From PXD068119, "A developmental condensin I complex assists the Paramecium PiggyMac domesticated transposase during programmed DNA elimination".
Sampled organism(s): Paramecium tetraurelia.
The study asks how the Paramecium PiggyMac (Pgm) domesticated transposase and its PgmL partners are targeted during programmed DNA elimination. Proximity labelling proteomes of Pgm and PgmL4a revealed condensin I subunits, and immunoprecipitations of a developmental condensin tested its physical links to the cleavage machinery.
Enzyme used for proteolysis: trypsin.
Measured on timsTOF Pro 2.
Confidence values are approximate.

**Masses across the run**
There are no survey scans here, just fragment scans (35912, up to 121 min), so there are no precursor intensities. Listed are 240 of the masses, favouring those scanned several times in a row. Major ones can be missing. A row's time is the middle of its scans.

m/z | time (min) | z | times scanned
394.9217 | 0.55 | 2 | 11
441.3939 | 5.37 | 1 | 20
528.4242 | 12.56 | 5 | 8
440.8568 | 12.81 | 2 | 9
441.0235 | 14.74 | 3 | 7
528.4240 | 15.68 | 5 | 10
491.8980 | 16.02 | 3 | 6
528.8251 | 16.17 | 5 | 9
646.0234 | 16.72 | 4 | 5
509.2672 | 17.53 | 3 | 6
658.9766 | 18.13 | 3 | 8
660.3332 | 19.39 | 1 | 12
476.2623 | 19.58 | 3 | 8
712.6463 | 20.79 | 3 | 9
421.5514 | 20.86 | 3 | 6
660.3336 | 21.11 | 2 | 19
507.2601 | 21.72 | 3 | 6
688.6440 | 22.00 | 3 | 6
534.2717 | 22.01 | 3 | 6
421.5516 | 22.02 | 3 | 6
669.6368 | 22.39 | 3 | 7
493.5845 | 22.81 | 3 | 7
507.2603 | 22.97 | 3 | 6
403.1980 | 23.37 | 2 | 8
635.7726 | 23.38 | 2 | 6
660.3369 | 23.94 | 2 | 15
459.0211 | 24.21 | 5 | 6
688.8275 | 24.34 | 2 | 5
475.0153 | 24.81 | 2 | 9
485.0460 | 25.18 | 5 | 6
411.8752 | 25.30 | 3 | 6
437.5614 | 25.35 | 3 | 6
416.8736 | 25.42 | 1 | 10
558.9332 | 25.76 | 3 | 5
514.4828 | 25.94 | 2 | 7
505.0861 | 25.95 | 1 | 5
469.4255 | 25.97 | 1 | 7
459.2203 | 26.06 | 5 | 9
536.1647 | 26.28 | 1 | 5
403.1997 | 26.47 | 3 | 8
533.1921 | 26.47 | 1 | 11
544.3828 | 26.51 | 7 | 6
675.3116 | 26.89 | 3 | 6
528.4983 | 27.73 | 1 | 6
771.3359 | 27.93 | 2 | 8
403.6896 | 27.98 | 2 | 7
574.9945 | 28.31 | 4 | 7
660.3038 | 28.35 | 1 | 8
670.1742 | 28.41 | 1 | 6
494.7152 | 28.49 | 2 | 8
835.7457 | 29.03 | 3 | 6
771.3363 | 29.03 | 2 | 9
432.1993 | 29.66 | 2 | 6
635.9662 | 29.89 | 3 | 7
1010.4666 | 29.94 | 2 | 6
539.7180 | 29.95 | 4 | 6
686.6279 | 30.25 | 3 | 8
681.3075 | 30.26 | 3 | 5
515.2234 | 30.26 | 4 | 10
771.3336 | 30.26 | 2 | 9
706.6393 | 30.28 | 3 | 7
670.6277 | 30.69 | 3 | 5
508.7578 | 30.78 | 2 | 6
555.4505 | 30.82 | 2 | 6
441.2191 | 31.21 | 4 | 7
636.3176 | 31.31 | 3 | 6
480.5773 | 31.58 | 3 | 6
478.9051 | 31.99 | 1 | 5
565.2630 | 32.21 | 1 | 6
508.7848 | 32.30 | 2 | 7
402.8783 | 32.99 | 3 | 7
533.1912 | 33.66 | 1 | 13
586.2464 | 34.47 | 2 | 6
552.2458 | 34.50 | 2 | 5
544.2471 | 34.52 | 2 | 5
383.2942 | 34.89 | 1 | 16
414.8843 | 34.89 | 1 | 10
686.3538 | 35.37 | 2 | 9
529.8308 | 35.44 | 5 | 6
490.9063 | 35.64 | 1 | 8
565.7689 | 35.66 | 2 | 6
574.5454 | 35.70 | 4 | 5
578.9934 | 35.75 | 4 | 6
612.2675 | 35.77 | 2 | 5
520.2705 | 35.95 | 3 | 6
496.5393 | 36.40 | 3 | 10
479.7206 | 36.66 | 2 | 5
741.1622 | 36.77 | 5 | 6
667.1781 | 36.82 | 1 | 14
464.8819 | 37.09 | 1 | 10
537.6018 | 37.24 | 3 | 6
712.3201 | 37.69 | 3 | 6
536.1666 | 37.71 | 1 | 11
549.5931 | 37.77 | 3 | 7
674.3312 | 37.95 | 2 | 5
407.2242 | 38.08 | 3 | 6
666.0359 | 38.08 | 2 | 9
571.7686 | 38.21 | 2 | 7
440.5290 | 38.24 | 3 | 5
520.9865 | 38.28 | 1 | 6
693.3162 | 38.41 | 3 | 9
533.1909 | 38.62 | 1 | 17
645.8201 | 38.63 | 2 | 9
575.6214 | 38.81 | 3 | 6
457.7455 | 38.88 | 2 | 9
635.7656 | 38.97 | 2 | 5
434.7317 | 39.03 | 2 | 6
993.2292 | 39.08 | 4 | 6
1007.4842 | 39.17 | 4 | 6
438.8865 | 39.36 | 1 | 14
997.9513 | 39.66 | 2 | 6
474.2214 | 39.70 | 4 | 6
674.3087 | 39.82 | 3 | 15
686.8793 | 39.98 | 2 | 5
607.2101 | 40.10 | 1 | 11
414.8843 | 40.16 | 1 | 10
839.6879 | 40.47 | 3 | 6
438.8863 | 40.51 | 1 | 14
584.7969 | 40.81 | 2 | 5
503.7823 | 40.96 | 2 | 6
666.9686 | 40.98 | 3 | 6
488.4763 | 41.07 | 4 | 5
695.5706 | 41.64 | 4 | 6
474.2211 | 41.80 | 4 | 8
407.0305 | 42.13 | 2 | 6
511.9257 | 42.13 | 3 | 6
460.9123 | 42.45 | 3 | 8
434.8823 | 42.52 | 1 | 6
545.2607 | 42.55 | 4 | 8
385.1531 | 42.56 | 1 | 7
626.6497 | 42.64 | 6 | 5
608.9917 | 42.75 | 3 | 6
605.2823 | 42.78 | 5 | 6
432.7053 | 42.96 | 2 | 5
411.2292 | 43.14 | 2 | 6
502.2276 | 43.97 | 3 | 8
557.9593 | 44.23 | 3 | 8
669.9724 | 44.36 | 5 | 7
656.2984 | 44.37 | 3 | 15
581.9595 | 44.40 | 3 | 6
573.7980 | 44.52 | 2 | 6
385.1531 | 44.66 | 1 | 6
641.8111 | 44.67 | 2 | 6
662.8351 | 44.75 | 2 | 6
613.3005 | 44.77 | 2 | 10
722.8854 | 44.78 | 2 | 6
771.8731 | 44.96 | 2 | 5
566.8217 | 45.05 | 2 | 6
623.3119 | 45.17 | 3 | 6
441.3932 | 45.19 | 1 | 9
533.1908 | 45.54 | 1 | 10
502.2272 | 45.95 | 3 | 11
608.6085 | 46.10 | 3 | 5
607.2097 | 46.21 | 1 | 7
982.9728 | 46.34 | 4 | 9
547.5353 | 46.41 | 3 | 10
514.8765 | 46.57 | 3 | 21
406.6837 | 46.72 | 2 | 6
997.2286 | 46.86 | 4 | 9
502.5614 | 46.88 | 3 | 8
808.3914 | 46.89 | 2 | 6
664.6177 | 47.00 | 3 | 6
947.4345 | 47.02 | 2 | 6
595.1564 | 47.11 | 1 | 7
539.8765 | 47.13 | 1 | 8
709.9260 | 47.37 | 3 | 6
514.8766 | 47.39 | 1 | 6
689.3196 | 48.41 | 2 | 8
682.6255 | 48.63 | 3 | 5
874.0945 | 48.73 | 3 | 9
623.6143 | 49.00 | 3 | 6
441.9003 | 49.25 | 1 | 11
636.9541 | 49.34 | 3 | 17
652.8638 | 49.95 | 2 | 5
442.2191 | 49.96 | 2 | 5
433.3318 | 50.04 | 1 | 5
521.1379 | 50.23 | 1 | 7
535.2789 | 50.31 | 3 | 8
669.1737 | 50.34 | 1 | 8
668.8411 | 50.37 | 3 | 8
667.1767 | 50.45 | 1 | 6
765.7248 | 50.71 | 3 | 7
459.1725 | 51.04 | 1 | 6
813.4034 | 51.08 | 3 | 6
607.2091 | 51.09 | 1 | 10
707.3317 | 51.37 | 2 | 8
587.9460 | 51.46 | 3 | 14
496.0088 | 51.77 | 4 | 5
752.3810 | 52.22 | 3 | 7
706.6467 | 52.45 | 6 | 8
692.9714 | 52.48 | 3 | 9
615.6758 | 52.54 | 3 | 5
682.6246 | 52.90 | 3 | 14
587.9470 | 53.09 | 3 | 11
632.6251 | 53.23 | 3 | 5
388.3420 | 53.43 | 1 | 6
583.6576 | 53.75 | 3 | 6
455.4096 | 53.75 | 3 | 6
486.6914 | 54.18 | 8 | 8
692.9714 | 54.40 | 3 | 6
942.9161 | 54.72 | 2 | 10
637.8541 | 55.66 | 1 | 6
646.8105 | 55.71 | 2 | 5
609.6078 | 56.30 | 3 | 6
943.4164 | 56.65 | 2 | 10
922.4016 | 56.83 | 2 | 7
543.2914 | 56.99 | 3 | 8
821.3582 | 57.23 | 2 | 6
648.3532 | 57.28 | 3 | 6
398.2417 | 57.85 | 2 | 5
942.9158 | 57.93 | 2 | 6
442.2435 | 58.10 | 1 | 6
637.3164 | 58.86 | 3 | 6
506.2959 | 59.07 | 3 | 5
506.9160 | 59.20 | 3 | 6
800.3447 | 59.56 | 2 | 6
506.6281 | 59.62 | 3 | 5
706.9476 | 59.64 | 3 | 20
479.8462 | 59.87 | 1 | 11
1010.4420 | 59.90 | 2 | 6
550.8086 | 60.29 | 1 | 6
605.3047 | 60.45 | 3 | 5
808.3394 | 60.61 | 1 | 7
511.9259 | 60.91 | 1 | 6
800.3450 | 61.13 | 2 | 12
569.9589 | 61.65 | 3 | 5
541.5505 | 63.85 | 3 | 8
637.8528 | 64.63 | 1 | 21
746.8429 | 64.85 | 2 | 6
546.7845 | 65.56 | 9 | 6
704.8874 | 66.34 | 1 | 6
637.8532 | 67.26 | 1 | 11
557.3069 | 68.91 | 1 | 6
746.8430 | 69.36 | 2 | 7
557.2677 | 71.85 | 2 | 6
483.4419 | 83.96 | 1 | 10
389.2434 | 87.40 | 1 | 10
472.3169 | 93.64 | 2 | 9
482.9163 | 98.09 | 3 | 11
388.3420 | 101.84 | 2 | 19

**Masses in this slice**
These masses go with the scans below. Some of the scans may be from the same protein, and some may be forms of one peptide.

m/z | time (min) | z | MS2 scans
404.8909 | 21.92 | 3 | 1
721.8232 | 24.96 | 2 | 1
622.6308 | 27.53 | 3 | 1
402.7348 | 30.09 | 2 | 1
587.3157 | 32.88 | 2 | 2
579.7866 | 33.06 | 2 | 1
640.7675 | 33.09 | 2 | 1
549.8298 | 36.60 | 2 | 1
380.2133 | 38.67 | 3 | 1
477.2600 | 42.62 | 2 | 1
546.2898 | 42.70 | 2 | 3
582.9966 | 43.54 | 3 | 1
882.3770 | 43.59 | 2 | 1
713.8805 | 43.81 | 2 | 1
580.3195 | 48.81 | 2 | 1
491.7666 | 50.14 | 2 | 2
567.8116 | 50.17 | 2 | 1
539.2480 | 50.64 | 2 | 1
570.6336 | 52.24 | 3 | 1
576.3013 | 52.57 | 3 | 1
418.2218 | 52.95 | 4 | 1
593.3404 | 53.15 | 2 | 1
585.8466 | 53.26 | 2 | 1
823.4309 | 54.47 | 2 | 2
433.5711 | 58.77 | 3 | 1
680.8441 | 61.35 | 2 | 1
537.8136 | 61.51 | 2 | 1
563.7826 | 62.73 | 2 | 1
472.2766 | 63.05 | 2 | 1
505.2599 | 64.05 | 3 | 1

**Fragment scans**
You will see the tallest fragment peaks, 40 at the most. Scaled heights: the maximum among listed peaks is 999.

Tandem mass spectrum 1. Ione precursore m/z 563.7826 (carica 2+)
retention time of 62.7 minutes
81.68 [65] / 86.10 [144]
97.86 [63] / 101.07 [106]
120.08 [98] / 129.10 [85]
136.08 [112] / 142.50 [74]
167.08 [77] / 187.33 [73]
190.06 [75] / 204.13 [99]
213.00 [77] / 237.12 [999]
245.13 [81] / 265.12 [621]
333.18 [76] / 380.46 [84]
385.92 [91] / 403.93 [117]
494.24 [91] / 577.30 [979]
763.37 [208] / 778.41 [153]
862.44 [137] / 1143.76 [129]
Top candidate: TYVWPFEGK (almost certain, 99%)
Peaks accounted for:
204.13 → y2
333.18 → y3
577.30 → y5
763.37 → y6
862.44 → y7
265.12 → b2
129.10 → y1-H2O
237.12 → a2
245.13 → internal-PF
120.08 → imm F
136.08 → imm Y

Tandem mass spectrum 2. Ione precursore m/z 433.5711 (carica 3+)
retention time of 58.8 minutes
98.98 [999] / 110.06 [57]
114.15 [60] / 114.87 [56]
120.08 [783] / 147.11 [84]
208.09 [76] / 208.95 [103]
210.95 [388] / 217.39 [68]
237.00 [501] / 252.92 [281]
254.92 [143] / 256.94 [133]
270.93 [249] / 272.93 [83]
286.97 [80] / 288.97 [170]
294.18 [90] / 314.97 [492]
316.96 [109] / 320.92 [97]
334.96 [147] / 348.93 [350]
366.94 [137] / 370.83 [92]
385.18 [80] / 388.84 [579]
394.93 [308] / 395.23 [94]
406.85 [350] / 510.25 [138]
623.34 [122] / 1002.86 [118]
Top candidate: KEALSFLDTFK (highly likely, 85%)
Peaks accounted for:
147.11 → y1
294.18 → y2
395.23 → y3
510.25 → y4
623.34 → y5
120.08 → imm F

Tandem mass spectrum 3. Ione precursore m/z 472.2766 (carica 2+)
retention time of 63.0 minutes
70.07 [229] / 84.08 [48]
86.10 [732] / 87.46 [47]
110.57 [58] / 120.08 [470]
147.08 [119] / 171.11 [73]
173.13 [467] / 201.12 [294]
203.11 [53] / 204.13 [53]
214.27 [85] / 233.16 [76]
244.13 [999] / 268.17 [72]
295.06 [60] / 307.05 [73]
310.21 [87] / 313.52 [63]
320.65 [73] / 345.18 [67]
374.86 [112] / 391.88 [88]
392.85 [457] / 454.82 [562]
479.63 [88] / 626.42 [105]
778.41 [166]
Top candidate: SLIATITPQ (highly likely, 95%)
Peaks accounted for:
147.08 → y1
244.13 → y2
345.18 → y3
201.12 → b2
173.13 → a2
70.07 → imm P
86.10 → imm L/I

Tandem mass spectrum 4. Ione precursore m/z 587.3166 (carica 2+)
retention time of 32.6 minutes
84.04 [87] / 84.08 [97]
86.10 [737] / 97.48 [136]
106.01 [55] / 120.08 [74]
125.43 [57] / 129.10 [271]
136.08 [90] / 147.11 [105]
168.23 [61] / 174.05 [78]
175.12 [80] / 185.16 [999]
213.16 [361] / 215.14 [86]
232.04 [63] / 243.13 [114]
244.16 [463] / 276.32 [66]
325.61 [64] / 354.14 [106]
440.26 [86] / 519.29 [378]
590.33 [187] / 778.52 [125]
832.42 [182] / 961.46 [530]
Top candidate: VLEQNAGAFPK (almost certain, 99%)
Peaks accounted for:
147.11 → y1
244.16 → y2
519.29 → y5
590.33 → y6
832.42 → y8
961.46 → y9
213.16 → b2
129.10 → y1-H2O
185.16 → a2
215.14 → internal-LE-CO
243.13 → internal-LE
84.04 → imm E-H2O
84.08 → imm K-NH3
86.10 → imm L/I
120.08 → imm F

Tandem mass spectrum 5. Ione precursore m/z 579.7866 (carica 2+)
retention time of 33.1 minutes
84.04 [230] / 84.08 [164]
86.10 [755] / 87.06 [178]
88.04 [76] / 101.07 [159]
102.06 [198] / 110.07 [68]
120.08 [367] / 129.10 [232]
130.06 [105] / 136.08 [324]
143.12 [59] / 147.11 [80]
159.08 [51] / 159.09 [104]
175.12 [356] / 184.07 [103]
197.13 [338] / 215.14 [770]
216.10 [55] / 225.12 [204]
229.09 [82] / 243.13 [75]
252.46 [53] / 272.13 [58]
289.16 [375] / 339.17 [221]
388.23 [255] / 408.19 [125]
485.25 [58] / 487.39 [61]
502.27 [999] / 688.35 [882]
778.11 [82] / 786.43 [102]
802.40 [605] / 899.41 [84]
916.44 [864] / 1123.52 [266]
Top candidate: ELNNWNVNR (almost certain, 99%)
Peaks accounted for:
175.12 → y1
289.16 → y2
388.23 → y3
502.27 → y4
688.35 → y5
802.40 → y6
916.44 → y7
243.13 → b2
272.13 → y2-NH3
485.25 → y4-NH3
899.41 → y7-NH3
225.12 → b2-H2O
339.17 → b3-H2O
102.06 → a1
215.14 → a2
229.09 → internal-NN
84.04 → imm E-H2O
86.10 → imm L/I
87.06 → imm N
159.09 → imm W

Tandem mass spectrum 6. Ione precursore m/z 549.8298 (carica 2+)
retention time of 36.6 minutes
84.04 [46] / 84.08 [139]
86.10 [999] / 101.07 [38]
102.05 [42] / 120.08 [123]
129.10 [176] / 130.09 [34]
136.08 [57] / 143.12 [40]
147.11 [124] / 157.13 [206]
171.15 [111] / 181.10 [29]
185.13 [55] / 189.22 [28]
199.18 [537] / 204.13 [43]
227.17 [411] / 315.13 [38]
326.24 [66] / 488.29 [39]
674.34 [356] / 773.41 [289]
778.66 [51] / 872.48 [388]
Top candidate: IIVVGEQGVGK (almost certain, 99%)
Peaks accounted for:
147.11 → y1
204.13 → y2
488.29 → y5
674.34 → y7
773.41 → y8
872.48 → y9
227.17 → b2
326.24 → b3
129.10 → y1-H2O
130.09 → y1-NH3
199.18 → a2
315.13 → internal-GEQ
84.04 → imm E-H2O
84.08 → imm K-NH3
86.10 → imm L/I
101.07 → imm Q
102.05 → imm E

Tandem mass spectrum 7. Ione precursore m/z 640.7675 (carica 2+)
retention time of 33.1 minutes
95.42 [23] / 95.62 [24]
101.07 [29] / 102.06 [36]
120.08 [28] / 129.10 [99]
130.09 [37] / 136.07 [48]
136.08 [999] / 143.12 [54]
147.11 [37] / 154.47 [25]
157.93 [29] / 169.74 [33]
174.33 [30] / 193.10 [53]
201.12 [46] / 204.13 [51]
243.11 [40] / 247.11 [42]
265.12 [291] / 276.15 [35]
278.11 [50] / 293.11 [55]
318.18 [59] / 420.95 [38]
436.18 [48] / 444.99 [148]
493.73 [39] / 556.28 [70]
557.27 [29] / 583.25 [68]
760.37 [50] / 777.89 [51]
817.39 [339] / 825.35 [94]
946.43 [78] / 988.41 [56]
Top candidate: EYYNQFC[Carbamidomethyl]EK (almost certain, 99%)
Peaks accounted for:
147.11 → y1
276.15 → y2
436.18 → y3
583.25 → y4
825.35 → y6
988.41 → y7
293.11 → b2
129.10 → y1-H2O
130.09 → y1-NH3
102.06 → a1
265.12 → a2
243.11 → internal-NQ
278.11 → internal-YN
101.07 → imm Q
120.08 → imm F
136.08 → imm Y

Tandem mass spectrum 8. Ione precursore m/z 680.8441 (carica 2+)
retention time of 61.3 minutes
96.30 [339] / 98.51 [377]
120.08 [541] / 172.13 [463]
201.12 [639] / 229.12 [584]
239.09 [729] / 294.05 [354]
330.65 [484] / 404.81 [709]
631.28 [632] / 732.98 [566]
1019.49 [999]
Top candidate: DLLSSLTNNNNR (highly likely, 90%)
Peaks accounted for:
631.28 → y5
1019.49 → y9
229.12 → b2
201.12 → a2

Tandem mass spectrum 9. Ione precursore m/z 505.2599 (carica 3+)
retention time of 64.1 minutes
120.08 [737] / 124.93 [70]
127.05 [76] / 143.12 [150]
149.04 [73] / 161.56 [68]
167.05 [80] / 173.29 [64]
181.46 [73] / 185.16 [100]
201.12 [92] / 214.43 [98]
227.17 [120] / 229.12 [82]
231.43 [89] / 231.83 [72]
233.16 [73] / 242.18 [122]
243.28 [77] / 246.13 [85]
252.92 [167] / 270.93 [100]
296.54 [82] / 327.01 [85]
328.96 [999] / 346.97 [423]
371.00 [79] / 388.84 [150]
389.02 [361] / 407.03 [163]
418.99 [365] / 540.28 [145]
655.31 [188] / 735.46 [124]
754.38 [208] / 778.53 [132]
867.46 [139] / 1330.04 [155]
Top candidate: GDFVDILVDGAQHK (highly likely, 90%)
Peaks accounted for:
540.28 → y5
655.31 → y6
754.38 → y7
867.46 → y8
120.08 → imm F

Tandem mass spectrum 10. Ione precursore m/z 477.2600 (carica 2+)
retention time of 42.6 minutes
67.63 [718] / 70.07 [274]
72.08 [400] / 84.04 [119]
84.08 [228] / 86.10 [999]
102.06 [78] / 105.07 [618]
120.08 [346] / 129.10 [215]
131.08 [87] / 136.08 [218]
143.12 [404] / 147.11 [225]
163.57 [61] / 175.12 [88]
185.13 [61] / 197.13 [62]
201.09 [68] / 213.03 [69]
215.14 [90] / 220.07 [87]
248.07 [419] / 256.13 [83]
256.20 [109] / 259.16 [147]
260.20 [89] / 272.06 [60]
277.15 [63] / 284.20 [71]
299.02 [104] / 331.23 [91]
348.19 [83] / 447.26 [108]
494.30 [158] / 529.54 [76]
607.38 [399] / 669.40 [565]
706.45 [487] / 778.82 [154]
Top candidate: SC[Carbamidomethyl]VLYALK (almost certain, 99%)
Peaks accounted for:
147.11 → y1
260.20 → y2
331.23 → y3
494.30 → y4
607.38 → y5
706.45 → y6
248.07 → b2
129.10 → y1-H2O
220.07 → a2
185.13 → internal-AL
277.15 → internal-LY
447.26 → internal-VLYA
72.08 → imm V
84.08 → imm K-NH3
86.10 → imm L/I
136.08 → imm Y

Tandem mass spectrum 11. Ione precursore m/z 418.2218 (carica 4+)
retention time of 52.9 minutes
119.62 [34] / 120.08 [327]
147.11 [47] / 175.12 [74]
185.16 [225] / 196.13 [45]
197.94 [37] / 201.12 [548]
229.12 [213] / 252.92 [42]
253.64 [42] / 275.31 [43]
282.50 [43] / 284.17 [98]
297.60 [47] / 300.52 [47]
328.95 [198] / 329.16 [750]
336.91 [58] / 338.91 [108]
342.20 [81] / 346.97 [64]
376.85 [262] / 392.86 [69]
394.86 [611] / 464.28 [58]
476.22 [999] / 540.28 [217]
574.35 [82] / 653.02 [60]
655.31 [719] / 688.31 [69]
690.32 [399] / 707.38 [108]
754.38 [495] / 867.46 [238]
Against scan 9, the neutral mass is about 156.10 Da heavier. Shared peaks include that scan's y5, y6, y7 and y8.
Top candidate: RGDFVDILVDGAQHK (almost certain, 99%)
Peaks accounted for:
147.11 → y1
284.17 → y2
540.28 → y5
655.31 → y6
754.38 → y7
867.46 → y8
329.16 → b3
476.22 → b4
690.32 → b6
201.12 → internal-DI-CO
229.12 → internal-DI
342.20 → internal-DIL
120.08 → imm F

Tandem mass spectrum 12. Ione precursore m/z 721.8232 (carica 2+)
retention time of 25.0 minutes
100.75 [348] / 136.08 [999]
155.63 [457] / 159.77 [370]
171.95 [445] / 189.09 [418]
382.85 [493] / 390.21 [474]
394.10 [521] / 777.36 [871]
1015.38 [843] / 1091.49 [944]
Top candidate: TSYDETQDISQR (highly likely, 90%)
Peaks accounted for:
390.21 → y3
1091.49 → y9
189.09 → b2
136.08 → imm Y

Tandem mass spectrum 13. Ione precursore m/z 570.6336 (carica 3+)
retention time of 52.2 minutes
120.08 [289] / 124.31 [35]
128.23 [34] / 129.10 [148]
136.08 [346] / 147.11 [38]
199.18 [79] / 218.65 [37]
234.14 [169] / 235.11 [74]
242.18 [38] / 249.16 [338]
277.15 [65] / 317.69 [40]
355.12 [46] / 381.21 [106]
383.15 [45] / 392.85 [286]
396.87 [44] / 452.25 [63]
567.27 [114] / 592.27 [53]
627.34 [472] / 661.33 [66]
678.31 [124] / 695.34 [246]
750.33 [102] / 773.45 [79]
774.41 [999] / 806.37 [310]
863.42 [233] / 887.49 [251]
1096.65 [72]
Top candidate: IIREDFLQQDAFSK (almost certain, 99%)
Peaks accounted for:
147.11 → y1
234.14 → y2
381.21 → y3
452.25 → y4
567.27 → y5
695.34 → y6
627.34 → b5
774.41 → b6
887.49 → b7
129.10 → y1-H2O
678.31 → y6-NH3
806.37 → y7-NH3
199.18 → a2
235.11 → internal-FS
120.08 → imm F

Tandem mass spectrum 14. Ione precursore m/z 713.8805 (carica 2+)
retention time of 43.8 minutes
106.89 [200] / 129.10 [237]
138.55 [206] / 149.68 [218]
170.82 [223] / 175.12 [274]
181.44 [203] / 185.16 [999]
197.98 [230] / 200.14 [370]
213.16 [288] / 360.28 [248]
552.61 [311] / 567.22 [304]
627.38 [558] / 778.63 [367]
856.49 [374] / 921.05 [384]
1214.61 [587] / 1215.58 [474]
Top candidate: IVDDQTQPELLR (highly likely, 90%)
Peaks accounted for:
175.12 → y1
627.38 → y5
856.49 → y7
1214.61 → y10
213.16 → b2
185.16 → a2

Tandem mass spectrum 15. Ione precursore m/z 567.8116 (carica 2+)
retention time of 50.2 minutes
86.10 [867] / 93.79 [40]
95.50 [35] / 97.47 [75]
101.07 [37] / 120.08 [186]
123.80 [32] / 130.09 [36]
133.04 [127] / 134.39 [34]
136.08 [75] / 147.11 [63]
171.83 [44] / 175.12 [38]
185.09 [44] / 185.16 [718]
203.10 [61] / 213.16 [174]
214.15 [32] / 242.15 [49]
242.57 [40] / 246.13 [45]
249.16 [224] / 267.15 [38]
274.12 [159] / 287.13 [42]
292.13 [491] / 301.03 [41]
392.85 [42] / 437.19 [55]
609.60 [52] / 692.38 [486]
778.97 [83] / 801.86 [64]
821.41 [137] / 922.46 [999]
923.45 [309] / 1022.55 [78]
Top candidate: VITEGFELAR (highly likely, 90%)
Peaks accounted for:
175.12 → y1
692.38 → y6
821.41 → y7
922.46 → y8
213.16 → b2
185.16 → a2
86.10 → imm L/I
120.08 → imm F

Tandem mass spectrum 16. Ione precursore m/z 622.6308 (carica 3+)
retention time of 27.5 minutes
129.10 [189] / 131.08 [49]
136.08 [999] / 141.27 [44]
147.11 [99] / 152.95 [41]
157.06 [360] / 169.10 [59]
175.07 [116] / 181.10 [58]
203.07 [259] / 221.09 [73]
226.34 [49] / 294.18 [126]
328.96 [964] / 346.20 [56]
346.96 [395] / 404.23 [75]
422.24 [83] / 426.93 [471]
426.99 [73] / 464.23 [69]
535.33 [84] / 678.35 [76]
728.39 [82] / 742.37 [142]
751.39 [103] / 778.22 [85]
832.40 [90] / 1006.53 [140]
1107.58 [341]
Top candidate: SDYGAQHTSQQQLQFK (highly likely, 90%)
Peaks accounted for:
147.11 → y1
294.18 → y2
422.24 → y3
535.33 → y4
1006.53 → y8
1107.58 → y9
832.40 → y14^2+
203.07 → b2
129.10 → y1-H2O
404.23 → y3-H2O
742.37 → y13-NH3^2+
175.07 → a2
221.09 → internal-YG
136.08 → imm Y

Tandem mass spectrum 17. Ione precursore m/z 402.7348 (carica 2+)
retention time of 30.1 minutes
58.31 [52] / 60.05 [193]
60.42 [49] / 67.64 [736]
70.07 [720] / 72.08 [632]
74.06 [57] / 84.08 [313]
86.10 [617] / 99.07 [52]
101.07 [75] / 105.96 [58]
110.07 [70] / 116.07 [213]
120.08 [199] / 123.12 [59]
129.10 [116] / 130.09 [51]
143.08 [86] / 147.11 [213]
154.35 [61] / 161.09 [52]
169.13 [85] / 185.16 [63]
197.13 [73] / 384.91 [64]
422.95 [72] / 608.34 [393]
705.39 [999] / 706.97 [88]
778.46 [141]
Top candidate: VPSVQFK (highly likely, 85%)
Peaks accounted for:
147.11 → y1
608.34 → y5
705.39 → y6
197.13 → b2
129.10 → y1-H2O
130.09 → y1-NH3
169.13 → a2
60.05 → imm S
70.07 → imm P
72.08 → imm V
84.08 → imm K-NH3
101.07 → imm Q
120.08 → imm F

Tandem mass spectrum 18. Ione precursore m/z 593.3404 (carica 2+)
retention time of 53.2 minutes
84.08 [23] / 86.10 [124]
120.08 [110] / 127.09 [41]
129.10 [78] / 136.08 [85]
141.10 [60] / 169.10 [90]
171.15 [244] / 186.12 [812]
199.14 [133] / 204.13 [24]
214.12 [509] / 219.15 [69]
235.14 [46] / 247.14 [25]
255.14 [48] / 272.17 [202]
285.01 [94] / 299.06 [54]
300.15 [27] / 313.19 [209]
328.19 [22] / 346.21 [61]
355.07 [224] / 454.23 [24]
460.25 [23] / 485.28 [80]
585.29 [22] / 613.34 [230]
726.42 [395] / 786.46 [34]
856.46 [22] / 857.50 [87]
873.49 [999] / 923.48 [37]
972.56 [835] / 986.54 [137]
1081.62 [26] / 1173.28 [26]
Top candidate: NVVFLQNVPR (almost certain, 99%)
Peaks accounted for:
272.17 → y2
485.28 → y4
613.34 → y5
726.42 → y6
873.49 → y7
972.56 → y8
214.12 → b2
313.19 → b3
460.25 → b4
255.14 → y2-NH3
186.12 → a2
171.15 → internal-VV-CO
199.14 → internal-VV
219.15 → internal-VF-CO
247.14 → internal-VF
346.21 → internal-VVF
86.10 → imm L/I
120.08 → imm F

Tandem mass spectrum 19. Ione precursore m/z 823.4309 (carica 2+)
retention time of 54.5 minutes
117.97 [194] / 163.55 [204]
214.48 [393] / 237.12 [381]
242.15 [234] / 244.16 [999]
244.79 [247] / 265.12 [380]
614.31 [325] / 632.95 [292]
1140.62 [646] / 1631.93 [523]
Top candidate: TYLQQNAANLLGDPK (about even, 60%)
Peaks accounted for:
244.16 → y2
1140.62 → y11
265.12 → b2
237.12 → a2
242.15 → internal-LQ

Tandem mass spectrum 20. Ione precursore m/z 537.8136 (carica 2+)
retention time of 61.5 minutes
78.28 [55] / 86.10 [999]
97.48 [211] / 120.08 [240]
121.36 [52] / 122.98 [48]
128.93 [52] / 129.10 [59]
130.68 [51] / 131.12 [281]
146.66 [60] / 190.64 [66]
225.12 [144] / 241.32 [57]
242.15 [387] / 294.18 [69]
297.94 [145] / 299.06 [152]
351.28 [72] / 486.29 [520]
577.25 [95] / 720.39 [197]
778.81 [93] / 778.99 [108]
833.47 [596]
Top candidate: LQLSFPIEK (highly likely, 90%)
Peaks accounted for:
486.29 → y4
720.39 → y6
833.47 → y7
242.15 → b2
129.10 → y1-H2O
225.12 → b2-NH3
86.10 → imm L/I
120.08 → imm F

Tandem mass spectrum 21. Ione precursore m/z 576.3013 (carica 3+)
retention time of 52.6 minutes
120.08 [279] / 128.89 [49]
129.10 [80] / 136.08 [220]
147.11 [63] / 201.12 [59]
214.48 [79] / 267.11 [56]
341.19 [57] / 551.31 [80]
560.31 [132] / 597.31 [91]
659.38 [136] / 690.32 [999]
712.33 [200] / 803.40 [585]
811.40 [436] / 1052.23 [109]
Relative to scan 11, the neutral mass is about 57.02 Da heavier. The peaks in common include scan 11's b6 and y1. Shifted by that mass: that scan's y2 to 341.19, y5 to 597.31, y6 to 712.33, y7 to 811.40.
Top candidate: RGDFVDILVDGAQH[Carbamidomethyl]K (highly likely, 90%)
Peaks accounted for:
147.11 → y1
341.19 → y2
597.31 → y5
712.33 → y6
811.40 → y7
690.32 → b6
803.40 → b7
129.10 → y1-H2O
120.08 → imm F

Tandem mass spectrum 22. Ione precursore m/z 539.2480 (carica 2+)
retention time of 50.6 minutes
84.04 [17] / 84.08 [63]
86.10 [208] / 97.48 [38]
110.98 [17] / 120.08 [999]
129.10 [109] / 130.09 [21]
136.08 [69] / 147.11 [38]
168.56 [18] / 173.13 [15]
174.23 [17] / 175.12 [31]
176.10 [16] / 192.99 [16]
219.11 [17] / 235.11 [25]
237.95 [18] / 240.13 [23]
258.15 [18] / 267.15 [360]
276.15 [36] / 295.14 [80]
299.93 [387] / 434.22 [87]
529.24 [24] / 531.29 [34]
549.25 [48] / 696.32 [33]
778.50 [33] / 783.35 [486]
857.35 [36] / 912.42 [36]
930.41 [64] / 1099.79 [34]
Top candidate: FFSFDSAEK (almost certain, 99%)
Peaks accounted for:
147.11 → y1
276.15 → y2
434.22 → y4
549.25 → y5
696.32 → y6
783.35 → y7
930.41 → y8
295.14 → b2
529.24 → b4
129.10 → y1-H2O
130.09 → y1-NH3
258.15 → y2-H2O
267.15 → a2
235.11 → internal-FS
84.04 → imm E-H2O
84.08 → imm K-NH3
120.08 → imm F

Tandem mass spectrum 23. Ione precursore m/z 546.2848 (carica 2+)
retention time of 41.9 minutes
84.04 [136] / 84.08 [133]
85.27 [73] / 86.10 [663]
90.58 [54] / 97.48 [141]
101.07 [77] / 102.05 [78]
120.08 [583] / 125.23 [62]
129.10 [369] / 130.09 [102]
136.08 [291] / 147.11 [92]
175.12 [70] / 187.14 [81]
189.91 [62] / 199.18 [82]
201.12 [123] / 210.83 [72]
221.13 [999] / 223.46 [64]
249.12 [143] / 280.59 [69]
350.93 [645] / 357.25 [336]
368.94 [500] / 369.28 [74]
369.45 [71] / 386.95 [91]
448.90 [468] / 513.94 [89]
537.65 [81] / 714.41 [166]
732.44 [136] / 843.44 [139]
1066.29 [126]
Top candidate: TFEEVEPLK (almost certain, 98%)
Peaks accounted for:
147.11 → y1
357.25 → y3
714.41 → y6
843.44 → y7
249.12 → b2
129.10 → y1-H2O
130.09 → y1-NH3
221.13 → a2
84.04 → imm E-H2O
84.08 → imm K-NH3
86.10 → imm L/I
102.05 → imm E
120.08 → imm F

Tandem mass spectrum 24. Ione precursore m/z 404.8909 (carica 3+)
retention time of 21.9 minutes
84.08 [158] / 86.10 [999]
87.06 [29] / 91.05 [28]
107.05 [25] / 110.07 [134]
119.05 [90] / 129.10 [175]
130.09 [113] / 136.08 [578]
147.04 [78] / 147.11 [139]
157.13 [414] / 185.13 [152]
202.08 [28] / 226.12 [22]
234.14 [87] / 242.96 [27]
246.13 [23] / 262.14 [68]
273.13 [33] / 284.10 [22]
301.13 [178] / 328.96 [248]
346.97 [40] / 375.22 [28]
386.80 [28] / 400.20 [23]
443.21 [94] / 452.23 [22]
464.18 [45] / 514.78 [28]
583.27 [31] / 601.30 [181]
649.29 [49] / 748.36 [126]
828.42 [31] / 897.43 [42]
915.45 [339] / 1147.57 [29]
Top candidate: IALSNIHTESK (almost certain, 99%)
Peaks accounted for:
147.11 → y1
234.14 → y2
601.30 → y5
828.42 → y7
915.45 → y8
514.78 → y9^2+
185.13 → b2
375.22 → b7^2+
129.10 → y1-H2O
130.09 → y1-NH3
583.27 → y5-H2O
897.43 → y8-H2O
157.13 → a2
202.08 → internal-SN
452.23 → internal-SNIH
84.08 → imm K-NH3
86.10 → imm L/I
87.06 → imm N
110.07 → imm H

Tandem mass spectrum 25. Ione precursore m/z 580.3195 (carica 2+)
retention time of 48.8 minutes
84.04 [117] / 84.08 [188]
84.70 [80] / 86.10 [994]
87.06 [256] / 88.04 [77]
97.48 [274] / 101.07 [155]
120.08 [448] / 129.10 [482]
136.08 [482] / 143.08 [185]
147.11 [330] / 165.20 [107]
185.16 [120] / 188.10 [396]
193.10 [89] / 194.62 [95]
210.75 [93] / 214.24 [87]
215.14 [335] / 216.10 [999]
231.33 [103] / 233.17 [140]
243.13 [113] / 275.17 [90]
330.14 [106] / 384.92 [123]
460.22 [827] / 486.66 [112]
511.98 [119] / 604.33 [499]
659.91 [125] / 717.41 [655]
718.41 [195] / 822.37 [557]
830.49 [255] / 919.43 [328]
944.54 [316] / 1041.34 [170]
Top candidate: NTNILSELQK (almost certain, 99%)
Peaks accounted for:
147.11 → y1
275.17 → y2
604.33 → y5
717.41 → y6
830.49 → y7
944.54 → y8
216.10 → b2
330.14 → b3
129.10 → y1-H2O
87.06 → a1
188.10 → a2
215.14 → internal-EL-CO
243.13 → internal-EL
84.04 → imm E-H2O
84.08 → imm K-NH3
86.10 → imm L/I
101.07 → imm Q

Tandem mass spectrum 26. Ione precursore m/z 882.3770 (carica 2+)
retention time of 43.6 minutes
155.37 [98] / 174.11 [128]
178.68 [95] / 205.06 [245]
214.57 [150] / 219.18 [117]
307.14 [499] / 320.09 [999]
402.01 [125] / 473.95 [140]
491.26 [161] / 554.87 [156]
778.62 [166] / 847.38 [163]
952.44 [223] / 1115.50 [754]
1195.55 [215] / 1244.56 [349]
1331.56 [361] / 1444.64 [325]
Top candidate: M[Oxidation]GDLSEYSSSAEAIC[Carbamidomethyl]K (almost certain, 99%)
Peaks accounted for:
307.14 → y2
491.26 → y4
952.44 → y9
1115.50 → y10
1244.56 → y11
1331.56 → y12
205.06 → b2
320.09 → b3
847.38 → y8-H2O

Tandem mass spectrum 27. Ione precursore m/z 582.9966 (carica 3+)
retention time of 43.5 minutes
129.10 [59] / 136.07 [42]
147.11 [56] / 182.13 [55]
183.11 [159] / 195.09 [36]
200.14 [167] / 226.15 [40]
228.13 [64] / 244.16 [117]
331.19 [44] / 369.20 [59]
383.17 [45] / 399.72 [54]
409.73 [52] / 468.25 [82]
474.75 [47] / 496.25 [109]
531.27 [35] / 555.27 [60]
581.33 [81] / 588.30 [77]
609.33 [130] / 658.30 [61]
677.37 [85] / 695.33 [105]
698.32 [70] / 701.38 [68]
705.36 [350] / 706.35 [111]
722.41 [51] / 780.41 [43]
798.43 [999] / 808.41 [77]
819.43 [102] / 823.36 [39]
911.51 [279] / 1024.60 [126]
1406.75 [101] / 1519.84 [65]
Top candidate: QVITSGHIIPLEQSPK (almost certain, 99%)
Peaks accounted for:
147.11 → y1
244.16 → y2
331.19 → y3
588.30 → y5
701.38 → y6
798.43 → y7
399.72 → y7^2+
911.51 → y8
1024.60 → y9
581.33 → y10^2+
1406.75 → y13
1519.84 → y14
228.13 → b2
129.10 → y1-H2O
226.15 → y2-H2O
780.41 → y7-H2O
705.36 → b7-H2O
706.35 → b7-NH3
819.43 → b8-NH3
409.73 → b8-H2O^2+
200.14 → a2
195.09 → internal-GH
383.17 → internal-TSGH
555.27 → internal-PLEQS

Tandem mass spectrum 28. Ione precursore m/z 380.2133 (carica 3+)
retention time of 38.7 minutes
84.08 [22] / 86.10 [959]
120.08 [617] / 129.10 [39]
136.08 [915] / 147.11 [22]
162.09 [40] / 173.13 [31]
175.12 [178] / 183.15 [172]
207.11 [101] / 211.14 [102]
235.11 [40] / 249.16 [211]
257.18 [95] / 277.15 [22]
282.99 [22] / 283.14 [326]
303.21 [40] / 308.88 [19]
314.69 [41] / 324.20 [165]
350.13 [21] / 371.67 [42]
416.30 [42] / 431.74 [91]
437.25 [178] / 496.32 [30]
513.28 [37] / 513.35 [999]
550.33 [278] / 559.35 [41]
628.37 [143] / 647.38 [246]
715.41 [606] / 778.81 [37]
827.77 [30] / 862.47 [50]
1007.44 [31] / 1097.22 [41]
Top candidate: IYFSDPIKR (almost certain, 99%)
Peaks accounted for:
175.12 → y1
303.21 → y2
416.30 → y3
513.35 → y4
257.18 → y4^2+
628.37 → y5
314.69 → y5^2+
715.41 → y6
862.47 → y7
431.74 → y7^2+
513.28 → y8^2+
277.15 → b2
496.32 → y4-NH3
249.16 → a2
183.15 → internal-PI-CO
207.11 → internal-FS-CO
211.14 → internal-PI
235.11 → internal-FS
84.08 → imm K-NH3
86.10 → imm L/I
120.08 → imm F
136.08 → imm Y

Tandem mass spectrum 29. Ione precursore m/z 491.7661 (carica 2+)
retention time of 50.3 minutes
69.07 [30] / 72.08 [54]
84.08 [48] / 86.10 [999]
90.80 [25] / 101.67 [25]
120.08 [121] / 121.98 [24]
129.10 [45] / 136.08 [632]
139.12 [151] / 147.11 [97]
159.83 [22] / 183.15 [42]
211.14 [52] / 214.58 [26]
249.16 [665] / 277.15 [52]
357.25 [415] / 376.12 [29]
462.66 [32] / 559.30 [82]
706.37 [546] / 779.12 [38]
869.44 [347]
Against scan 28, this peptide measures about 156.10 Da lighter. The peaks in common include scan 28's b2. Shifted by that mass: scan 28's y2 to 147.11 (y1 here), y4 to 357.25 (y3 here), y6 to 559.30 (y5 here), y7 to 706.37 (y6 here).
Top candidate: IYFSDPIK (almost certain, 99%)
Peaks accounted for:
147.11 → y1
357.25 → y3
559.30 → y5
706.37 → y6
869.44 → y7
277.15 → b2
129.10 → y1-H2O
249.16 → a2
183.15 → internal-PI-CO
211.14 → internal-PI
84.08 → imm K-NH3
86.10 → imm L/I
120.08 → imm F
136.08 → imm Y

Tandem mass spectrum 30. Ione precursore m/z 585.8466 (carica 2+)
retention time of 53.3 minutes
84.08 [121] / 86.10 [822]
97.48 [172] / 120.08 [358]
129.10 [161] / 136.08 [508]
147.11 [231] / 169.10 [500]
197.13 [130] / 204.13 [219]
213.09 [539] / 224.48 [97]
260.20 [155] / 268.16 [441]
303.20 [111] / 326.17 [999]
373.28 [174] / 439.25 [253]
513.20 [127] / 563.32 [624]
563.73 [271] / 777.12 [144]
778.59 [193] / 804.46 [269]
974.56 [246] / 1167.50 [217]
Top candidate: VPAVLQPYVGK (almost certain, 99%)
Peaks accounted for:
147.11 → y1
204.13 → y2
303.20 → y3
563.32 → y5
804.46 → y7
974.56 → y9
197.13 → b2
268.16 → b3
129.10 → y1-H2O
169.10 → internal-PA
84.08 → imm K-NH3
86.10 → imm L/I
136.08 → imm Y

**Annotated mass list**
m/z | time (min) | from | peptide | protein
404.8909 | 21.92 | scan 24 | IALSNIHTESK | Condensin complex subunit 1 C-terminal domain-containing protein (A0DAQ5)
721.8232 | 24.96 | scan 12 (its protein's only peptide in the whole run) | TSYDETQDISQR | glucan 1,3-beta-glucosidase (A0DTW6) (rests on one peptide)
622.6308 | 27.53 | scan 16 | SDYGAQHTSQQQLQFK | Uncharacterized protein (A0C4S9)
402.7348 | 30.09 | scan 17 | VPSVQFK | RRM domain-containing protein (A0D6W8)
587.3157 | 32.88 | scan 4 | VLEQNAGAFPK | Uncharacterized protein (A0BX54)
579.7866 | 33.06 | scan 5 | ELNNWNVNR | Uncharacterized protein (A0C4S9)
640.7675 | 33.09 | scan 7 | EYYNQFC[Carbamidomethyl]EK | Uncharacterized protein (A0C4S9)
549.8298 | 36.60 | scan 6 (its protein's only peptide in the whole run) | IIVVGEQGVGK | Chromosome undetermined scaffold_60, whole genome shotgun sequence (Q3SDT4) (rests on one peptide)
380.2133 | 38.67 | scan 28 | IYFSDPIKR | RRM domain-containing protein (A0E4Y9)
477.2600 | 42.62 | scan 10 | SC[Carbamidomethyl]VLYALK | Condensin complex subunit 1 C-terminal domain-containing protein (A0DAQ5)
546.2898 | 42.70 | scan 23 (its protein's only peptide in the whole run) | TFEEVEPLK | U2A'/phosphoprotein 32 family A C-terminal domain-containing protein (A0CH44) (rests on one peptide)
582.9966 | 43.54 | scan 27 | QVITSGHIIPLEQSPK | RRM domain-containing protein (A0E4Y9)
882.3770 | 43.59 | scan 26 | M[Oxidation]GDLSEYSSSAEAIC[Carbamidomethyl]K | Condensin complex subunit 1 C-terminal domain-containing protein (A0DAQ5)
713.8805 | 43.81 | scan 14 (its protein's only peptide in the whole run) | IVDDQTQPELLR | Importin N-terminal domain-containing protein (A0C556) (rests on one peptide)
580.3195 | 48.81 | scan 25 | NTNILSELQK | RRM domain-containing protein (A0D6W8)
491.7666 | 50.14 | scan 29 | IYFSDPIK | RRM domain-containing protein (A0E4Y9)
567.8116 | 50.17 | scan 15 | VITEGFELAR | T-complex protein 1 subunit zeta (A0CK26)
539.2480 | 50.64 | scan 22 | FFSFDSAEK | RRM domain-containing protein (A0D6W8)
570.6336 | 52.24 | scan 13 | IIREDFLQQDAFSK | vhaA3
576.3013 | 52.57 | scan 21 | RGDFVDILVDGAQH[Carbamidomethyl]K | 60S ribosomal protein L21 (A0CC56)
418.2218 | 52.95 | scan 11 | RGDFVDILVDGAQHK | 60S ribosomal protein L21 (A0CC56)
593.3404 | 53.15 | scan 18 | NVVFLQNVPR | RRM domain-containing protein (A0D6W8)
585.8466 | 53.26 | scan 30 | VPAVLQPYVGK | serine--tRNA ligase (A0C4T6)
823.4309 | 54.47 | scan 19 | TYLQQNAANLLGDPK (uncertain) | RRM domain-containing protein (A0E4Y9), if the peptide is right
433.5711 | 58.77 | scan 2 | KEALSFLDTFK | T-complex protein 1 subunit zeta (A0CK26)
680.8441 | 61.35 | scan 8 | DLLSSLTNNNNR | a variant or close relative of RRM domain-containing protein (A0D6W8)
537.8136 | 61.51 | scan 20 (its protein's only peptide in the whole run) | LQLSFPIEK | CS domain-containing protein (A0C997) (rests on one peptide)
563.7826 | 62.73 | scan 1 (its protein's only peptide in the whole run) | TYVWPFEGK | Uncharacterized protein (A0DHB2) (rests on one peptide)
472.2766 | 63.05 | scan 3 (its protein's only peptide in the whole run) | SLIATITPQ | Uncharacterized protein (A0CGB5) (rests on one peptide)
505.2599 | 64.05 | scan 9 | GDFVDILVDGAQHK | 60S ribosomal protein L21 (A0CC56)

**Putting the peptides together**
- Scans 2 and 15: 2 peptides of T-complex protein 1 subunit zeta (GSPATT00000855001, A0CK26). These scans cover residues 118-138 of its 532 residues.
- Scans 5, 7 and 16: 3 peptides of Uncharacterized protein (GSPATT00006295001, A0C4S9). These scans cover residues 75-83, 220-235 and 1018-1026 of its 1493 residues.
- Scans 8, 17, 18, 22 and 25: 5 peptides of RRM domain-containing protein (GSPATT00001826001, A0D6W8) or of its close relatives.
- Scans 9, 11 and 21: 2 peptides of 60S ribosomal protein L21 (GSPATT00037157001, A0CC56). These scans cover residues 36-50 of its 158 residues.
- Scans 10, 24 and 26: 3 peptides of Condensin complex subunit 1 C-terminal domain-containing protein (GSPATT00015029001, A0DAQ5). These scans cover residues 313-320, 451-461 and 731-746 of its 1120 residues.
- Scans 27, 28 and 29: 3 peptides of RRM domain-containing protein (GSPATT00023532001, A0E4Y9). These scans cover residues 129-144 and 223-231 of its 599 residues. Scan 19 may belong here too.